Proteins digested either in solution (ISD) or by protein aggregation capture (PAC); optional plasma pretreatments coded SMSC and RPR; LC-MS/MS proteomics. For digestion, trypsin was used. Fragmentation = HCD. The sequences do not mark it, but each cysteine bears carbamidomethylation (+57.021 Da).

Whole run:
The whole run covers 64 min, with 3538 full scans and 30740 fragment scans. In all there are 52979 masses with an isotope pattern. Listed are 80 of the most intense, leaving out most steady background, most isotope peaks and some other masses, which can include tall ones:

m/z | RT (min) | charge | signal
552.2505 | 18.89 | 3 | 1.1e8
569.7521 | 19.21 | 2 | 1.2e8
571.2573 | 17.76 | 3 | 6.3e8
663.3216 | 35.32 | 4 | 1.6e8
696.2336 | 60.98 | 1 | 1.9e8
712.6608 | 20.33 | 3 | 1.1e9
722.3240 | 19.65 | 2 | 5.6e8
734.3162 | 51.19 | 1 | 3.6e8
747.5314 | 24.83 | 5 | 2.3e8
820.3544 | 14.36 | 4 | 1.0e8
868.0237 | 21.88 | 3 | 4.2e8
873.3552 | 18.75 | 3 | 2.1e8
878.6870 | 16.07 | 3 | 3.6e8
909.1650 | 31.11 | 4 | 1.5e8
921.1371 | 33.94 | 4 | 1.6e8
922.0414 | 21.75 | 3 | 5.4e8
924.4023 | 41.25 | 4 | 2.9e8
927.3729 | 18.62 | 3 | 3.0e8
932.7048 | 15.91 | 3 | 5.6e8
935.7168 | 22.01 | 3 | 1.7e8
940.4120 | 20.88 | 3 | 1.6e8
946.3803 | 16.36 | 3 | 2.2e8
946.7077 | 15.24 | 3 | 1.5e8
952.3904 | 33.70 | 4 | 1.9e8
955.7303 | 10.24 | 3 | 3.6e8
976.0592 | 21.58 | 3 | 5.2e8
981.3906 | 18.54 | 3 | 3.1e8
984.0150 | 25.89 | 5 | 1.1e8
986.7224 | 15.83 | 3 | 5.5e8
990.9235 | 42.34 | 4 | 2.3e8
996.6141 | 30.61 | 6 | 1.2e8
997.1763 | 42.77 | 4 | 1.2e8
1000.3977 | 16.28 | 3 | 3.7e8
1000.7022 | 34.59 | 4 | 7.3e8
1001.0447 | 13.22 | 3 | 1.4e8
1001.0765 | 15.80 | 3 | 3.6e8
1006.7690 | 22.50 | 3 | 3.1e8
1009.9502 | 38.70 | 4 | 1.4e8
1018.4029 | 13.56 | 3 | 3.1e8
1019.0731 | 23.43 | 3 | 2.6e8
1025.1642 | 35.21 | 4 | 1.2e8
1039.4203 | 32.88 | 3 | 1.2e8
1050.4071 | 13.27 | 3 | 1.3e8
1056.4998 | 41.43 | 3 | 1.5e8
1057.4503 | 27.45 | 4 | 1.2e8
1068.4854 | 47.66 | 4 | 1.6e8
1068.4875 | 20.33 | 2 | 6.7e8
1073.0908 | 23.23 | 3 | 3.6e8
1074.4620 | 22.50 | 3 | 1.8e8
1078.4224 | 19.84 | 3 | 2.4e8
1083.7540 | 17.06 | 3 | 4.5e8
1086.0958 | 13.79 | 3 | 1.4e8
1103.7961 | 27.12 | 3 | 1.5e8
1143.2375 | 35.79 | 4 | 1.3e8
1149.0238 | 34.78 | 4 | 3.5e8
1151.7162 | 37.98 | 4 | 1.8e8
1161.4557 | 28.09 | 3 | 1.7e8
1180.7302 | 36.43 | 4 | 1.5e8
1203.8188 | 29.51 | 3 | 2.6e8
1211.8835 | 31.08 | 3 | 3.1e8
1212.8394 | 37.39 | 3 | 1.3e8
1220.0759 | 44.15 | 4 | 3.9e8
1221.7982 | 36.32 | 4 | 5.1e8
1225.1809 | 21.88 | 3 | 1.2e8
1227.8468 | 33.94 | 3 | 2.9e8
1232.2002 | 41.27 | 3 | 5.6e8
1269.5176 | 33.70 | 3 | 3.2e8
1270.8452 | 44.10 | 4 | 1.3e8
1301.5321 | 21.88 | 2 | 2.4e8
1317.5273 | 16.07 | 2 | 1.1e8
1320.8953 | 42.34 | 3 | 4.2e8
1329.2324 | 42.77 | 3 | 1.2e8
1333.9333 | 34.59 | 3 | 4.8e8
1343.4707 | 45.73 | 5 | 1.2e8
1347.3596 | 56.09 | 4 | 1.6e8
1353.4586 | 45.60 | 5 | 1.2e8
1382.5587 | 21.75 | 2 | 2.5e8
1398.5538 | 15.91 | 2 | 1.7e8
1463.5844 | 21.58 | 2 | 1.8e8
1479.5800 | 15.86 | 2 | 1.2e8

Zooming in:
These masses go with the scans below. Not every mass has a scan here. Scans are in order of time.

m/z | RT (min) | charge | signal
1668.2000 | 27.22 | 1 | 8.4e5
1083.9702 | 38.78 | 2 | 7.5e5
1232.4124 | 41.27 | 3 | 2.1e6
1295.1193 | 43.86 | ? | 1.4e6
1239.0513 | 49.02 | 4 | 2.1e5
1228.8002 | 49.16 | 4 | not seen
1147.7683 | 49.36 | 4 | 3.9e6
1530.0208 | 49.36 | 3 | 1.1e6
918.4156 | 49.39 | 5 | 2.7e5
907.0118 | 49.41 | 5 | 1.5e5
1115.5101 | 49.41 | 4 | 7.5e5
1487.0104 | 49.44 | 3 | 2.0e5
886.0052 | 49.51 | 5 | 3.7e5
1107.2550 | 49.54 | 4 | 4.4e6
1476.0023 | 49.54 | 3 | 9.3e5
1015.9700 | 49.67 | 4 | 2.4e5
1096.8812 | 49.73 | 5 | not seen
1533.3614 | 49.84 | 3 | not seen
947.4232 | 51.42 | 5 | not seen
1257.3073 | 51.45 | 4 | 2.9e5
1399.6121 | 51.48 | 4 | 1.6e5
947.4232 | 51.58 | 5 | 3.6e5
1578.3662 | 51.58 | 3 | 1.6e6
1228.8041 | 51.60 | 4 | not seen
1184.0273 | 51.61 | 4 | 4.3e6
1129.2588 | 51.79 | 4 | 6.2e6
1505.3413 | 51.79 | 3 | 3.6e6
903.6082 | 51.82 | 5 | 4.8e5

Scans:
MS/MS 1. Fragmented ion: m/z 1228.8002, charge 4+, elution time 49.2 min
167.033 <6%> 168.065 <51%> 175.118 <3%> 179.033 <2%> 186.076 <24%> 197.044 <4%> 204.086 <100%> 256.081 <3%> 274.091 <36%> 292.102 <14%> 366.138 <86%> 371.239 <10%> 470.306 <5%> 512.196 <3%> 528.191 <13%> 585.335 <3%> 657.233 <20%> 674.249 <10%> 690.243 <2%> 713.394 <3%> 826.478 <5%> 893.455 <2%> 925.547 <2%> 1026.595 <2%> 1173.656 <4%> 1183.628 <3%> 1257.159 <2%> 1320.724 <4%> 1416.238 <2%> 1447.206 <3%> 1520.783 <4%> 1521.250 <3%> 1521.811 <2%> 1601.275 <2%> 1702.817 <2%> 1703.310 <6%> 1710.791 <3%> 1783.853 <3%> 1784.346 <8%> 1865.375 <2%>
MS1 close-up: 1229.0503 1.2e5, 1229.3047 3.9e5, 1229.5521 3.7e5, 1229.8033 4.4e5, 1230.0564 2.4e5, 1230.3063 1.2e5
Proposed peptide: VSN[+2748.9728]QTLSLFFTVLQDVPVR
Estimated confidence: 0.90
Alternatives: nothing close
Peak labels:
168.065 → oxonium HexNAc-2H2O
175.118 → y1
186.076 → oxonium HexNAc-H2O
204.086 → oxonium HexNAc
274.091 → oxonium NeuAc-H2O
292.102 → oxonium NeuAc
366.138 → oxonium HexHexNAc
371.239 → y3
470.306 → y4
512.196 → oxonium HexHexNAcFuc
528.191 → oxonium Hex2HexNAc
585.335 → y5
657.233 → oxonium HexHexNAcNeuAc
713.394 → y6
826.478 → y7
925.547 → y8
1026.595 → y9
1173.656 → y10
1183.628 → Y1^2
1320.724 → y11
1447.206 → Y4^2

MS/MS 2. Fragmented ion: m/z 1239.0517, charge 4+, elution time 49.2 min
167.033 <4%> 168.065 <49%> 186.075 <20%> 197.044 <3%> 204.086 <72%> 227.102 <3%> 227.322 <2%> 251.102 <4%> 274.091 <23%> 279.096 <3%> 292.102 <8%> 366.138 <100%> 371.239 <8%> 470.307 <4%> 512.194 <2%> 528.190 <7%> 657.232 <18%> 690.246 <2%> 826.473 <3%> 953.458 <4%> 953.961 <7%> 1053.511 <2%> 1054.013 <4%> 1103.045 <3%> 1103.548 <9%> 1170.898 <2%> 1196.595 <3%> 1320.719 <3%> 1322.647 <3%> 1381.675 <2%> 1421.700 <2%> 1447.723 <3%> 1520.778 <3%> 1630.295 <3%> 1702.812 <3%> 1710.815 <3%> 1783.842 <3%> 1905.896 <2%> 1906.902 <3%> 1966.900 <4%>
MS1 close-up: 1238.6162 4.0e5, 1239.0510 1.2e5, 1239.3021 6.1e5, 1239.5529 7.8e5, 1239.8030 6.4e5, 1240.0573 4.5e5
Proposed peptide: not identified

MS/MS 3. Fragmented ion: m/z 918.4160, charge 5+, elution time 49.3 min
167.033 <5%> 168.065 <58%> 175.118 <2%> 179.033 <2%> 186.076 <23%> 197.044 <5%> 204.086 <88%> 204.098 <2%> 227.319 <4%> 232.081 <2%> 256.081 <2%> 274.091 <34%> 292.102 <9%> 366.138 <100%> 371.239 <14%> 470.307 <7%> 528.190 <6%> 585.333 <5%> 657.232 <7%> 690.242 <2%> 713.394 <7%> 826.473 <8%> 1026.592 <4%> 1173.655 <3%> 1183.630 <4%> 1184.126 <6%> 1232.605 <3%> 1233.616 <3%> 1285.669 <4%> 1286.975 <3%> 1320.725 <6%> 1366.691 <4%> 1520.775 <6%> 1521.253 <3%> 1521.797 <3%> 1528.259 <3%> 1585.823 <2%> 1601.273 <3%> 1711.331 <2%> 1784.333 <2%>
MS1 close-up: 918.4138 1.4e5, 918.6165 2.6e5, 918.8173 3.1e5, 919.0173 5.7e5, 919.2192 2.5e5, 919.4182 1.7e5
Proposed peptide: VSN[+2424.8671]QTLSLFFTVLQDVPVR
Estimated confidence: 0.90
Alternatives: nothing close
Peak labels:
168.065 → oxonium HexNAc-2H2O
175.118 → y1
186.076 → oxonium HexNAc-H2O
204.086 → oxonium HexNAc
274.091 → oxonium NeuAc-H2O
292.102 → oxonium NeuAc
366.138 → oxonium HexHexNAc
371.239 → y3
470.307 → y4
528.190 → oxonium Hex2HexNAc
585.333 → y5
657.232 → oxonium HexHexNAcNeuAc
713.394 → y6
826.473 → y7
1026.592 → y9
1173.655 → y10
1183.630 → Y1^2
1184.126 → Y1^2 M+1
1320.725 → y11
1528.259 → Y5^2

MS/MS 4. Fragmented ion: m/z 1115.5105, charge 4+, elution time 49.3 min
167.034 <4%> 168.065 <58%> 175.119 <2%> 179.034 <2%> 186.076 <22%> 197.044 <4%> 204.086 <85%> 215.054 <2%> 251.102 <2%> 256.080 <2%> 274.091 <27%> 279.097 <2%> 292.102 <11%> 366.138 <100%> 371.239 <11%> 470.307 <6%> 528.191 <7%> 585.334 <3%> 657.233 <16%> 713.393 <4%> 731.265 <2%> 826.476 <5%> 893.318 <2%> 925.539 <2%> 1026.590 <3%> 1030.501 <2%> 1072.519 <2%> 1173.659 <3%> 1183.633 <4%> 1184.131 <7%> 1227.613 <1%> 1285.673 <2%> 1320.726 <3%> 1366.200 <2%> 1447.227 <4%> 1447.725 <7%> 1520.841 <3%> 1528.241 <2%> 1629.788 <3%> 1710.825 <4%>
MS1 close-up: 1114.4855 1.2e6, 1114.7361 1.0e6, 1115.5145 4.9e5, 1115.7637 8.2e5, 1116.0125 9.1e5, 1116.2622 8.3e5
Proposed peptide: VSNQTLSLFFTVLQDVPVR carrying about 2296 Da of N-glycan of unsettled composition
Estimated confidence: 0.90
Alternatives: nothing close
Peak labels:
168.065 → oxonium HexNAc-2H2O
175.119 → y1
186.076 → oxonium HexNAc-H2O
204.086 → oxonium HexNAc
366.138 → oxonium HexHexNAc
371.239 → y3
470.307 → y4
528.191 → oxonium Hex2HexNAc
585.334 → y5
713.393 → y6
826.476 → y7
925.539 → y8
1026.590 → y9
1173.659 → y10
1183.633 → Y1^2
1184.131 → Y1^2 M+1
1320.726 → y11
1366.200 → Y3^2
1447.227 → Y4^2
1447.725 → Y4^2 M+1
1520.841 → y13
1528.241 → Y5^2

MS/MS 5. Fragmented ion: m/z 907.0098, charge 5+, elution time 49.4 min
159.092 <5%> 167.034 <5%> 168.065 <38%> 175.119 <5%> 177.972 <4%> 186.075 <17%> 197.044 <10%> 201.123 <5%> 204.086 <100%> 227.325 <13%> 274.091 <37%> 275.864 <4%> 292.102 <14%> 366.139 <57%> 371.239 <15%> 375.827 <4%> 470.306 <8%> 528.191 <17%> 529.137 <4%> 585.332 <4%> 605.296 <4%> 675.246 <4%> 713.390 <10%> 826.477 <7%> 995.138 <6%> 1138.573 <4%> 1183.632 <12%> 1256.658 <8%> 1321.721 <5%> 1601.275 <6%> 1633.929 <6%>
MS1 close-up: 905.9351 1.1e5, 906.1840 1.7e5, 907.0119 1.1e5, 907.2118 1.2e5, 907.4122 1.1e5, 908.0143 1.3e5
Proposed peptide: VSNQTLSLFFTVLQDVPVR with an N-glycan of about 2368 Da, composition not settled
Estimated confidence: 0.90
Alternatives: nothing close
Peak labels:
168.065 → oxonium HexNAc-2H2O
175.119 → y1
186.075 → oxonium HexNAc-H2O
201.123 → int LS
204.086 → oxonium HexNAc
274.091 → oxonium NeuAc-H2O
292.102 → oxonium NeuAc
366.139 → oxonium HexHexNAc
371.239 → y3
470.306 → y4
528.191 → oxonium Hex2HexNAc
585.332 → y5
713.390 → y6
826.477 → y7
1183.632 → Y1^2
1256.658 → Y1+Fuc^2
1633.929 → y14

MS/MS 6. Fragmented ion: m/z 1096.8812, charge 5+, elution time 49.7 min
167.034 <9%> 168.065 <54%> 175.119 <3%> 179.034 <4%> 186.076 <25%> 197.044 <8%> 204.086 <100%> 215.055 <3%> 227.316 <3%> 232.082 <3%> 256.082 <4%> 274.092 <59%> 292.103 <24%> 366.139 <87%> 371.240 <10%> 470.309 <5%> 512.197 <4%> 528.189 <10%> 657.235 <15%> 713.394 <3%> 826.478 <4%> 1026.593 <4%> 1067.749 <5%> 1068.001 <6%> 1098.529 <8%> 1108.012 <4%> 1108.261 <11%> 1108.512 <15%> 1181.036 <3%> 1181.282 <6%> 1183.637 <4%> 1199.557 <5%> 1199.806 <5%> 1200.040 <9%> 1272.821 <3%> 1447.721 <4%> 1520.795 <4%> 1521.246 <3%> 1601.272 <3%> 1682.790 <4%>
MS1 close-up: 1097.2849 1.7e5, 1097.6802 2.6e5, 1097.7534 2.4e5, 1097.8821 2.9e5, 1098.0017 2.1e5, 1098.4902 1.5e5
Proposed peptide: no confident match

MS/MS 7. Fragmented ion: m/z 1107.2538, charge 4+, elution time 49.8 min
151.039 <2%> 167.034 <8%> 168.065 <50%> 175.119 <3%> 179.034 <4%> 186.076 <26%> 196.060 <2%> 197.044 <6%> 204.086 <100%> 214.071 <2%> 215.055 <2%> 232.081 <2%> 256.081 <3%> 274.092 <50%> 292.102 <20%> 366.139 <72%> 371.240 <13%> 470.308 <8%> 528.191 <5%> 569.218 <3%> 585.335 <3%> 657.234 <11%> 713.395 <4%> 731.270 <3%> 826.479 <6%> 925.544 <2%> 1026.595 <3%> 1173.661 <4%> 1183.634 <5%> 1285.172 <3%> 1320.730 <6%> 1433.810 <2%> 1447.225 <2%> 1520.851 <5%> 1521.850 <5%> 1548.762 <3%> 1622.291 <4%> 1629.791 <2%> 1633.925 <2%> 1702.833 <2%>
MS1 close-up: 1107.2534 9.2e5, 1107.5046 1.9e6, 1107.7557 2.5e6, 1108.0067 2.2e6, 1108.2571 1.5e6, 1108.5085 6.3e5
Proposed peptide: VSN[+2262.8143]QTLSLFFTVLQDVPVR
Estimated confidence: 0.90
Alternatives: nothing close
Peak labels:
168.065 → oxonium HexNAc-2H2O
175.119 → y1
186.076 → oxonium HexNAc-H2O
204.086 → oxonium HexNAc
274.092 → oxonium NeuAc-H2O
292.102 → oxonium NeuAc
366.139 → oxonium HexHexNAc
371.240 → y3
470.308 → y4
528.191 → oxonium Hex2HexNAc
585.335 → y5
657.234 → oxonium HexHexNAcNeuAc
713.395 → y6
826.479 → y7
925.544 → y8
1026.595 → y9
1173.661 → y10
1183.634 → Y1^2
1285.172 → Y2^2
1320.730 → y11
1433.810 → y12
1447.225 → Y4^2
1520.851 → y13
1521.850 → y13 M+1
1633.925 → y14

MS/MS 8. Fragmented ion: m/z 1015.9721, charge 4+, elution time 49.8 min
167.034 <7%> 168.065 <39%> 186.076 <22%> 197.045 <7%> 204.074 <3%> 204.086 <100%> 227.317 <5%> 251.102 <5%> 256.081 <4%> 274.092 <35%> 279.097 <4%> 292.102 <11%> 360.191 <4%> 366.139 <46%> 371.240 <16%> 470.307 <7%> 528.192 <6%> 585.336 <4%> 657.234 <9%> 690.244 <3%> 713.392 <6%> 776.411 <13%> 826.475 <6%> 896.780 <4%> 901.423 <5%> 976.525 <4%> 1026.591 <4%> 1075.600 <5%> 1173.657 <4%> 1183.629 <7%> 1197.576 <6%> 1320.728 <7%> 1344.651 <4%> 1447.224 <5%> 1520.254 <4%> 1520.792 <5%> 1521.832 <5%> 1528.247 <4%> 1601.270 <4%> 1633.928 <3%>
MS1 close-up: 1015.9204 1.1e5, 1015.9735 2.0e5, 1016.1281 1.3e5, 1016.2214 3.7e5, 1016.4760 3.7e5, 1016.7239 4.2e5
Proposed peptide: VSNQTLSLFFTVLQDVPVR carrying about 1898 Da of N-glycan of unsettled composition
Estimated confidence: 0.90
Alternatives: nothing close
Peak labels:
168.065 → oxonium HexNAc-2H2O
186.076 → oxonium HexNAc-H2O
204.086 → oxonium HexNAc
274.092 → oxonium NeuAc-H2O
292.102 → oxonium NeuAc
366.139 → oxonium HexHexNAc
371.240 → y3
470.307 → y4
528.192 → oxonium Hex2HexNAc
585.336 → y5
657.234 → oxonium HexHexNAcNeuAc
713.392 → y6
826.475 → y7
1026.591 → y9
1173.657 → y10
1183.629 → Y1^2
1320.728 → y11
1447.224 → Y4^2
1528.247 → Y5^2
1633.928 → y14

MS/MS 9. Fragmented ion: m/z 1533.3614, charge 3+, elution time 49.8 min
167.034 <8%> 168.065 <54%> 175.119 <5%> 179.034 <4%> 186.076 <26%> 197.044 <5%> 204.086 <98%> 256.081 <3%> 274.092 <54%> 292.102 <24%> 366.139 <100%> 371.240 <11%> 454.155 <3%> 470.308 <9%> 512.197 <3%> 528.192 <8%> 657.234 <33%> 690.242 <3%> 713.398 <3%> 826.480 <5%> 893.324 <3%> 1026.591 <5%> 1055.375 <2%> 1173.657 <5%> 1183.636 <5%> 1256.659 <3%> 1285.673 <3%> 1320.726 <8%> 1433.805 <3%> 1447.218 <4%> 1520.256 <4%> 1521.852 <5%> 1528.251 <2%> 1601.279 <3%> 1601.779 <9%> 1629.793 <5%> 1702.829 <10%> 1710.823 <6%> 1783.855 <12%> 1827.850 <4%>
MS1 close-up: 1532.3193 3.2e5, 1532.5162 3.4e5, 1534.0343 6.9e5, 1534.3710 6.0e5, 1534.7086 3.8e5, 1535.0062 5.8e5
Proposed peptide: VSNQTLSLFFTVLQDVPVR, glycosylated (about 2434 Da of glycan, composition uncertain), taking the precursor as the M+1 isotope peak
Estimated confidence: 0.90
Alternatives: nothing close
Peak labels:
168.065 → oxonium HexNAc-2H2O
175.119 → y1
186.076 → oxonium HexNAc-H2O
204.086 → oxonium HexNAc
274.092 → oxonium NeuAc-H2O
292.102 → oxonium NeuAc
366.139 → oxonium HexHexNAc
371.240 → y3
470.308 → y4
512.197 → oxonium HexHexNAcFuc
528.192 → oxonium Hex2HexNAc
657.234 → oxonium HexHexNAcNeuAc
713.398 → y6
826.480 → y7
1026.591 → y9
1173.657 → y10
1183.636 → Y1^2
1256.659 → Y1+Fuc^2
1320.726 → y11
1433.805 → y12
1447.218 → Y4^2
1528.251 → Y5^2

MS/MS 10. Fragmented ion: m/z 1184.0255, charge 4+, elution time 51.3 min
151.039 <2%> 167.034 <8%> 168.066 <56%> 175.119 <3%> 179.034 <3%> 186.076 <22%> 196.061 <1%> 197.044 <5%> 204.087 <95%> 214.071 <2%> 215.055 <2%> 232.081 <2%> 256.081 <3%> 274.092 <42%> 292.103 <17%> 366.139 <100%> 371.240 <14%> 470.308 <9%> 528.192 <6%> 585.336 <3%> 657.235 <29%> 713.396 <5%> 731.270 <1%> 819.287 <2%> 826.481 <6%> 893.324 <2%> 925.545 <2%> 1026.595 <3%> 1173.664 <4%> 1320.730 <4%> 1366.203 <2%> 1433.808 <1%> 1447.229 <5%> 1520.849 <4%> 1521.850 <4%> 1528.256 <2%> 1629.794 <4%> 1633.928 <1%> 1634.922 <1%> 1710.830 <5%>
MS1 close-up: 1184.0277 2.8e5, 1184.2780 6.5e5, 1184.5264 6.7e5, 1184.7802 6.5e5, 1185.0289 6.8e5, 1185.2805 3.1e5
Proposed peptide: VSN[+2569.9046]QTLSLFFTVLQDVPVR
Estimated confidence: 0.90
Alternatives: nothing close
Peak labels:
168.066 → oxonium HexNAc-2H2O
175.119 → y1
186.076 → oxonium HexNAc-H2O
204.087 → oxonium HexNAc
274.092 → oxonium NeuAc-H2O
292.103 → oxonium NeuAc
366.139 → oxonium HexHexNAc
371.240 → y3
470.308 → y4
528.192 → oxonium Hex2HexNAc
585.336 → y5
657.235 → oxonium HexHexNAcNeuAc
713.396 → y6
826.481 → y7
925.545 → y8
1026.595 → y9
1173.664 → y10
1320.730 → y11
1366.203 → Y3^2
1433.808 → y12
1447.229 → Y4^2
1520.849 → y13
1521.850 → y13 M+1
1528.256 → Y5^2
1633.928 → y14
1634.922 → y14 M+1

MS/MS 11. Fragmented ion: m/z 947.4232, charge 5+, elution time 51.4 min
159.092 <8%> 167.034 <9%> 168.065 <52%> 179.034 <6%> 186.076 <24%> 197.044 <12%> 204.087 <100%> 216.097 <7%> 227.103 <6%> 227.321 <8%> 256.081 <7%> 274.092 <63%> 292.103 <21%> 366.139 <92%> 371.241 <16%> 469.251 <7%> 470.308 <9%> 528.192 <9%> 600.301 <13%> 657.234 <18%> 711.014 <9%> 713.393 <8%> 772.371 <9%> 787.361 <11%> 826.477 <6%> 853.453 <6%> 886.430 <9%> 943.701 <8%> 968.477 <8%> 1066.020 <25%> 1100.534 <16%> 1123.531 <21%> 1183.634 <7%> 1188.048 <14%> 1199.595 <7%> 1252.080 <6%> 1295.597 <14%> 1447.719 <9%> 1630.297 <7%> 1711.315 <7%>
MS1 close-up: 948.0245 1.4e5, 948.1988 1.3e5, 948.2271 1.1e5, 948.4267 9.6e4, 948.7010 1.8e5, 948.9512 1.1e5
Proposed peptide: none found

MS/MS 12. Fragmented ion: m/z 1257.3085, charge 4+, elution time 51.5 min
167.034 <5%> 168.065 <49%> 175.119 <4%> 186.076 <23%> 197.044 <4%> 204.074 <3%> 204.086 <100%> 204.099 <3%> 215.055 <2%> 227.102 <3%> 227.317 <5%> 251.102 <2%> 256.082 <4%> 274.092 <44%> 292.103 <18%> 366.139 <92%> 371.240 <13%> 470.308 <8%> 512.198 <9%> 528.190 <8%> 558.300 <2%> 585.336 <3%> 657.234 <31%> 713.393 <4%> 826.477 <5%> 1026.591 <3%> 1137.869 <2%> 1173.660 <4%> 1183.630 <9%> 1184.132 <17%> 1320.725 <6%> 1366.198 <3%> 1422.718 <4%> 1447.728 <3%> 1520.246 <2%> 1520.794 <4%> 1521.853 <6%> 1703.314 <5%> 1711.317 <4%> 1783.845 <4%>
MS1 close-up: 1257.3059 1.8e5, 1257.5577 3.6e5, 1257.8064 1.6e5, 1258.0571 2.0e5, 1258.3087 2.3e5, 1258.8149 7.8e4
Proposed peptide: VSNQTLSLFFTVLQDVPVR plus an N-glycan near 2862 Da; its composition is open, taking the precursor as the M+1 isotope peak
Estimated confidence: 0.90
Alternatives: nothing close
Peak labels:
168.065 → oxonium HexNAc-2H2O
175.119 → y1
186.076 → oxonium HexNAc-H2O
204.086 → oxonium HexNAc
274.092 → oxonium NeuAc-H2O
292.103 → oxonium NeuAc
366.139 → oxonium HexHexNAc
371.240 → y3
470.308 → y4
512.198 → oxonium HexHexNAcFuc
528.190 → oxonium Hex2HexNAc
585.336 → y5
657.234 → oxonium HexHexNAcNeuAc
713.393 → y6
826.477 → y7
1026.591 → y9
1173.660 → y10
1183.630 → Y1^2
1184.132 → Y1^2 M+1
1320.725 → y11
1366.198 → Y3^2

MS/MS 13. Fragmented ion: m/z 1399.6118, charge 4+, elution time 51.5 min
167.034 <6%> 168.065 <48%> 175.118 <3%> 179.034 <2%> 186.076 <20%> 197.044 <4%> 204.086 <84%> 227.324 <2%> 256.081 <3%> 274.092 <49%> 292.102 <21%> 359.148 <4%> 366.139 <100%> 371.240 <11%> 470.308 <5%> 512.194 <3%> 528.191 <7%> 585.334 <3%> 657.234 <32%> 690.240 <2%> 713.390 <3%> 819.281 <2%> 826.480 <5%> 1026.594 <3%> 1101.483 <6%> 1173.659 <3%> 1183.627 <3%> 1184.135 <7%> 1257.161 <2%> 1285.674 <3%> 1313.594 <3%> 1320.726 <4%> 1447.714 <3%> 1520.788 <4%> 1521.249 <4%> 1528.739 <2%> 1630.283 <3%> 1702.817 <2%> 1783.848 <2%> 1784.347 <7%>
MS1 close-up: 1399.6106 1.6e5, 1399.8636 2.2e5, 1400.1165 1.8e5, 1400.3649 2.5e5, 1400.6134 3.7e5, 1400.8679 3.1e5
Proposed peptide: unknown

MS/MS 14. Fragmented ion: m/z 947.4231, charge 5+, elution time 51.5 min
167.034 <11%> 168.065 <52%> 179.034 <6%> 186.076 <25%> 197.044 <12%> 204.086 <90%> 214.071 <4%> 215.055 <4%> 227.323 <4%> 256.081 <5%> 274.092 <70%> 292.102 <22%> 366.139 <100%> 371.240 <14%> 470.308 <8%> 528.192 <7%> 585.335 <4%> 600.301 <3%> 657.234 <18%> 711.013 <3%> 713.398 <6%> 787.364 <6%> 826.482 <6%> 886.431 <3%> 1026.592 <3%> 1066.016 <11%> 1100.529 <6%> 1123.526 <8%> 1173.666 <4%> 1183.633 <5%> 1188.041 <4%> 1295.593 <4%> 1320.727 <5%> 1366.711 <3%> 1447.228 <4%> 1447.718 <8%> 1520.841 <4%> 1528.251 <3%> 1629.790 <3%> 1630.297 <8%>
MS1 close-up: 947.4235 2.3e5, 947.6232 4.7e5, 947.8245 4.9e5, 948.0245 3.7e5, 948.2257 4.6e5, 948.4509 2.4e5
Proposed peptide: VSN[+2569.9046]QTLSLFFTVLQDVPVR
Estimated confidence: 0.90
Alternatives: nothing close
Peak labels:
168.065 → oxonium HexNAc-2H2O
186.076 → oxonium HexNAc-H2O
204.086 → oxonium HexNAc
274.092 → oxonium NeuAc-H2O
292.102 → oxonium NeuAc
366.139 → oxonium HexHexNAc
371.240 → y3
470.308 → y4
528.192 → oxonium Hex2HexNAc
585.335 → y5
657.234 → oxonium HexHexNAcNeuAc
713.398 → y6
826.482 → y7
1026.592 → y9
1173.666 → y10
1183.633 → Y1^2
1320.727 → y11
1447.228 → Y4^2
1447.718 → Y4^2 M+1
1520.841 → y13
1528.251 → Y5^2

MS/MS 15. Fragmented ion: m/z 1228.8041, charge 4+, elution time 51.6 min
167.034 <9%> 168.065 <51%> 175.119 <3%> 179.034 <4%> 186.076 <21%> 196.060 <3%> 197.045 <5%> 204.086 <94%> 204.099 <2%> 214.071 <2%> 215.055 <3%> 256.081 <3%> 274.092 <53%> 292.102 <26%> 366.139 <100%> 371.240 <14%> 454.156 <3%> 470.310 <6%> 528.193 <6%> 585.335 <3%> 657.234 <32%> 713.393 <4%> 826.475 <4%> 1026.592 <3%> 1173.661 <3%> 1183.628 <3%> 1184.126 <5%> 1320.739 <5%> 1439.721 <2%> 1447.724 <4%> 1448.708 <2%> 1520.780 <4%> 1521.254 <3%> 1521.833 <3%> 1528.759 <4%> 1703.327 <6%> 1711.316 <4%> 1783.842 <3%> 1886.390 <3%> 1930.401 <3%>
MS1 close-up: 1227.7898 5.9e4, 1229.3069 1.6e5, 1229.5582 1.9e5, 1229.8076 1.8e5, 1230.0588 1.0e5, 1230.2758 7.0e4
Proposed peptide: none found

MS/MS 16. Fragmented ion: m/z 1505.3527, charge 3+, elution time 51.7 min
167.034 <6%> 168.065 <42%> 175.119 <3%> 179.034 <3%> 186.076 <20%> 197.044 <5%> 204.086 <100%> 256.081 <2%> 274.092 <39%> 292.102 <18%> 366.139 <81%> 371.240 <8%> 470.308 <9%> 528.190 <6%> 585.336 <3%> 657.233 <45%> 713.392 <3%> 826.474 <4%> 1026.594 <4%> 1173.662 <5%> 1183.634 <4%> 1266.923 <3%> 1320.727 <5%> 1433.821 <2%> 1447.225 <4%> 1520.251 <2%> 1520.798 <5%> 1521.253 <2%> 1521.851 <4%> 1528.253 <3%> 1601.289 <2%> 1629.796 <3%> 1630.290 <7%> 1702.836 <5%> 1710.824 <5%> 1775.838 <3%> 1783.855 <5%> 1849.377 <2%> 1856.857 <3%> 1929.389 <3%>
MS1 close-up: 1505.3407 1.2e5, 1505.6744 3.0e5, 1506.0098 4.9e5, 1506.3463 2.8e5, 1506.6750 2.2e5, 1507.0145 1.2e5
Proposed peptide: VSNQTLSLFFTVLQDVPVR with an N-glycan of about 2351 Da, composition not settled
Estimated confidence: 0.90
Alternatives: nothing close
Peak labels:
168.065 → oxonium HexNAc-2H2O
175.119 → y1
186.076 → oxonium HexNAc-H2O
204.086 → oxonium HexNAc
274.092 → oxonium NeuAc-H2O
292.102 → oxonium NeuAc
366.139 → oxonium HexHexNAc
371.240 → y3
470.308 → y4
528.190 → oxonium Hex2HexNAc
585.336 → y5
657.233 → oxonium HexHexNAcNeuAc
713.392 → y6
826.474 → y7
1026.594 → y9
1173.662 → y10
1183.634 → Y1^2
1320.727 → y11
1433.821 → y12
1447.225 → Y4^2
1528.253 → Y5^2

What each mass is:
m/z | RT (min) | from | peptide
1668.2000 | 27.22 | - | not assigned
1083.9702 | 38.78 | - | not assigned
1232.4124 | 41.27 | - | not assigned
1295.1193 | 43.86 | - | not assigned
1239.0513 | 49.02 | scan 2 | not assigned
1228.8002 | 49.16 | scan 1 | VSN[+2748.9728]QTLSLFFTVLQDVPVR
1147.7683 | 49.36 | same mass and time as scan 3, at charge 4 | VSN[+2424.8671]QTLSLFFTVLQDVPVR
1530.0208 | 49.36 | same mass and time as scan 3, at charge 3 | VSN[+2424.8671]QTLSLFFTVLQDVPVR
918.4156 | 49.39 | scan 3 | VSN[+2424.8671]QTLSLFFTVLQDVPVR
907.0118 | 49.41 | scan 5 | VSNQTLSLFFTVLQDVPVR with an N-glycan of about 2368 Da, composition not settled
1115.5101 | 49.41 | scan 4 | VSNQTLSLFFTVLQDVPVR, glycosylated (about 2296 Da of glycan, composition uncertain)
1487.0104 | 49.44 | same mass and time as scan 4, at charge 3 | VSNQTLSLFFTVLQDVPVR plus an N-glycan near 2296 Da; its composition is open
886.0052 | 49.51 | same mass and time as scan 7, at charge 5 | VSN[+2262.8143]QTLSLFFTVLQDVPVR
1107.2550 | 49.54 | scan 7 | VSN[+2262.8143]QTLSLFFTVLQDVPVR
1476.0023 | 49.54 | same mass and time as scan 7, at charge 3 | VSN[+2262.8143]QTLSLFFTVLQDVPVR
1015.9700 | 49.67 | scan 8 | VSNQTLSLFFTVLQDVPVR plus an N-glycan near 1898 Da; its composition is open
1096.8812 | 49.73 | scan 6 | not assigned
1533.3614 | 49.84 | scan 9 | VSNQTLSLFFTVLQDVPVR plus an N-glycan near 2434 Da; its composition is open, taking the precursor as the M+1 isotope peak
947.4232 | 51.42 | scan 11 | not assigned
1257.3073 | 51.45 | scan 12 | VSNQTLSLFFTVLQDVPVR carrying about 2862 Da of N-glycan of unsettled composition, taking the precursor as the M+1 isotope peak
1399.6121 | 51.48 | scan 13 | not assigned
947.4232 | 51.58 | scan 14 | VSN[+2569.9046]QTLSLFFTVLQDVPVR
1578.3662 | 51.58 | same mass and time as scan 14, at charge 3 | VSN[+2569.9046]QTLSLFFTVLQDVPVR
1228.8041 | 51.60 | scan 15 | not assigned
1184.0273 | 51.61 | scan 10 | VSN[+2569.9046]QTLSLFFTVLQDVPVR
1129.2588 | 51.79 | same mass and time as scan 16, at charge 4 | VSNQTLSLFFTVLQDVPVR, glycosylated (about 2351 Da of glycan, composition uncertain)
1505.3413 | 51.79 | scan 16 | VSNQTLSLFFTVLQDVPVR with an N-glycan of about 2351 Da, composition not settled
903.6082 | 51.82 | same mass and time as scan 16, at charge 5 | VSNQTLSLFFTVLQDVPVR plus an N-glycan near 2351 Da; its composition is open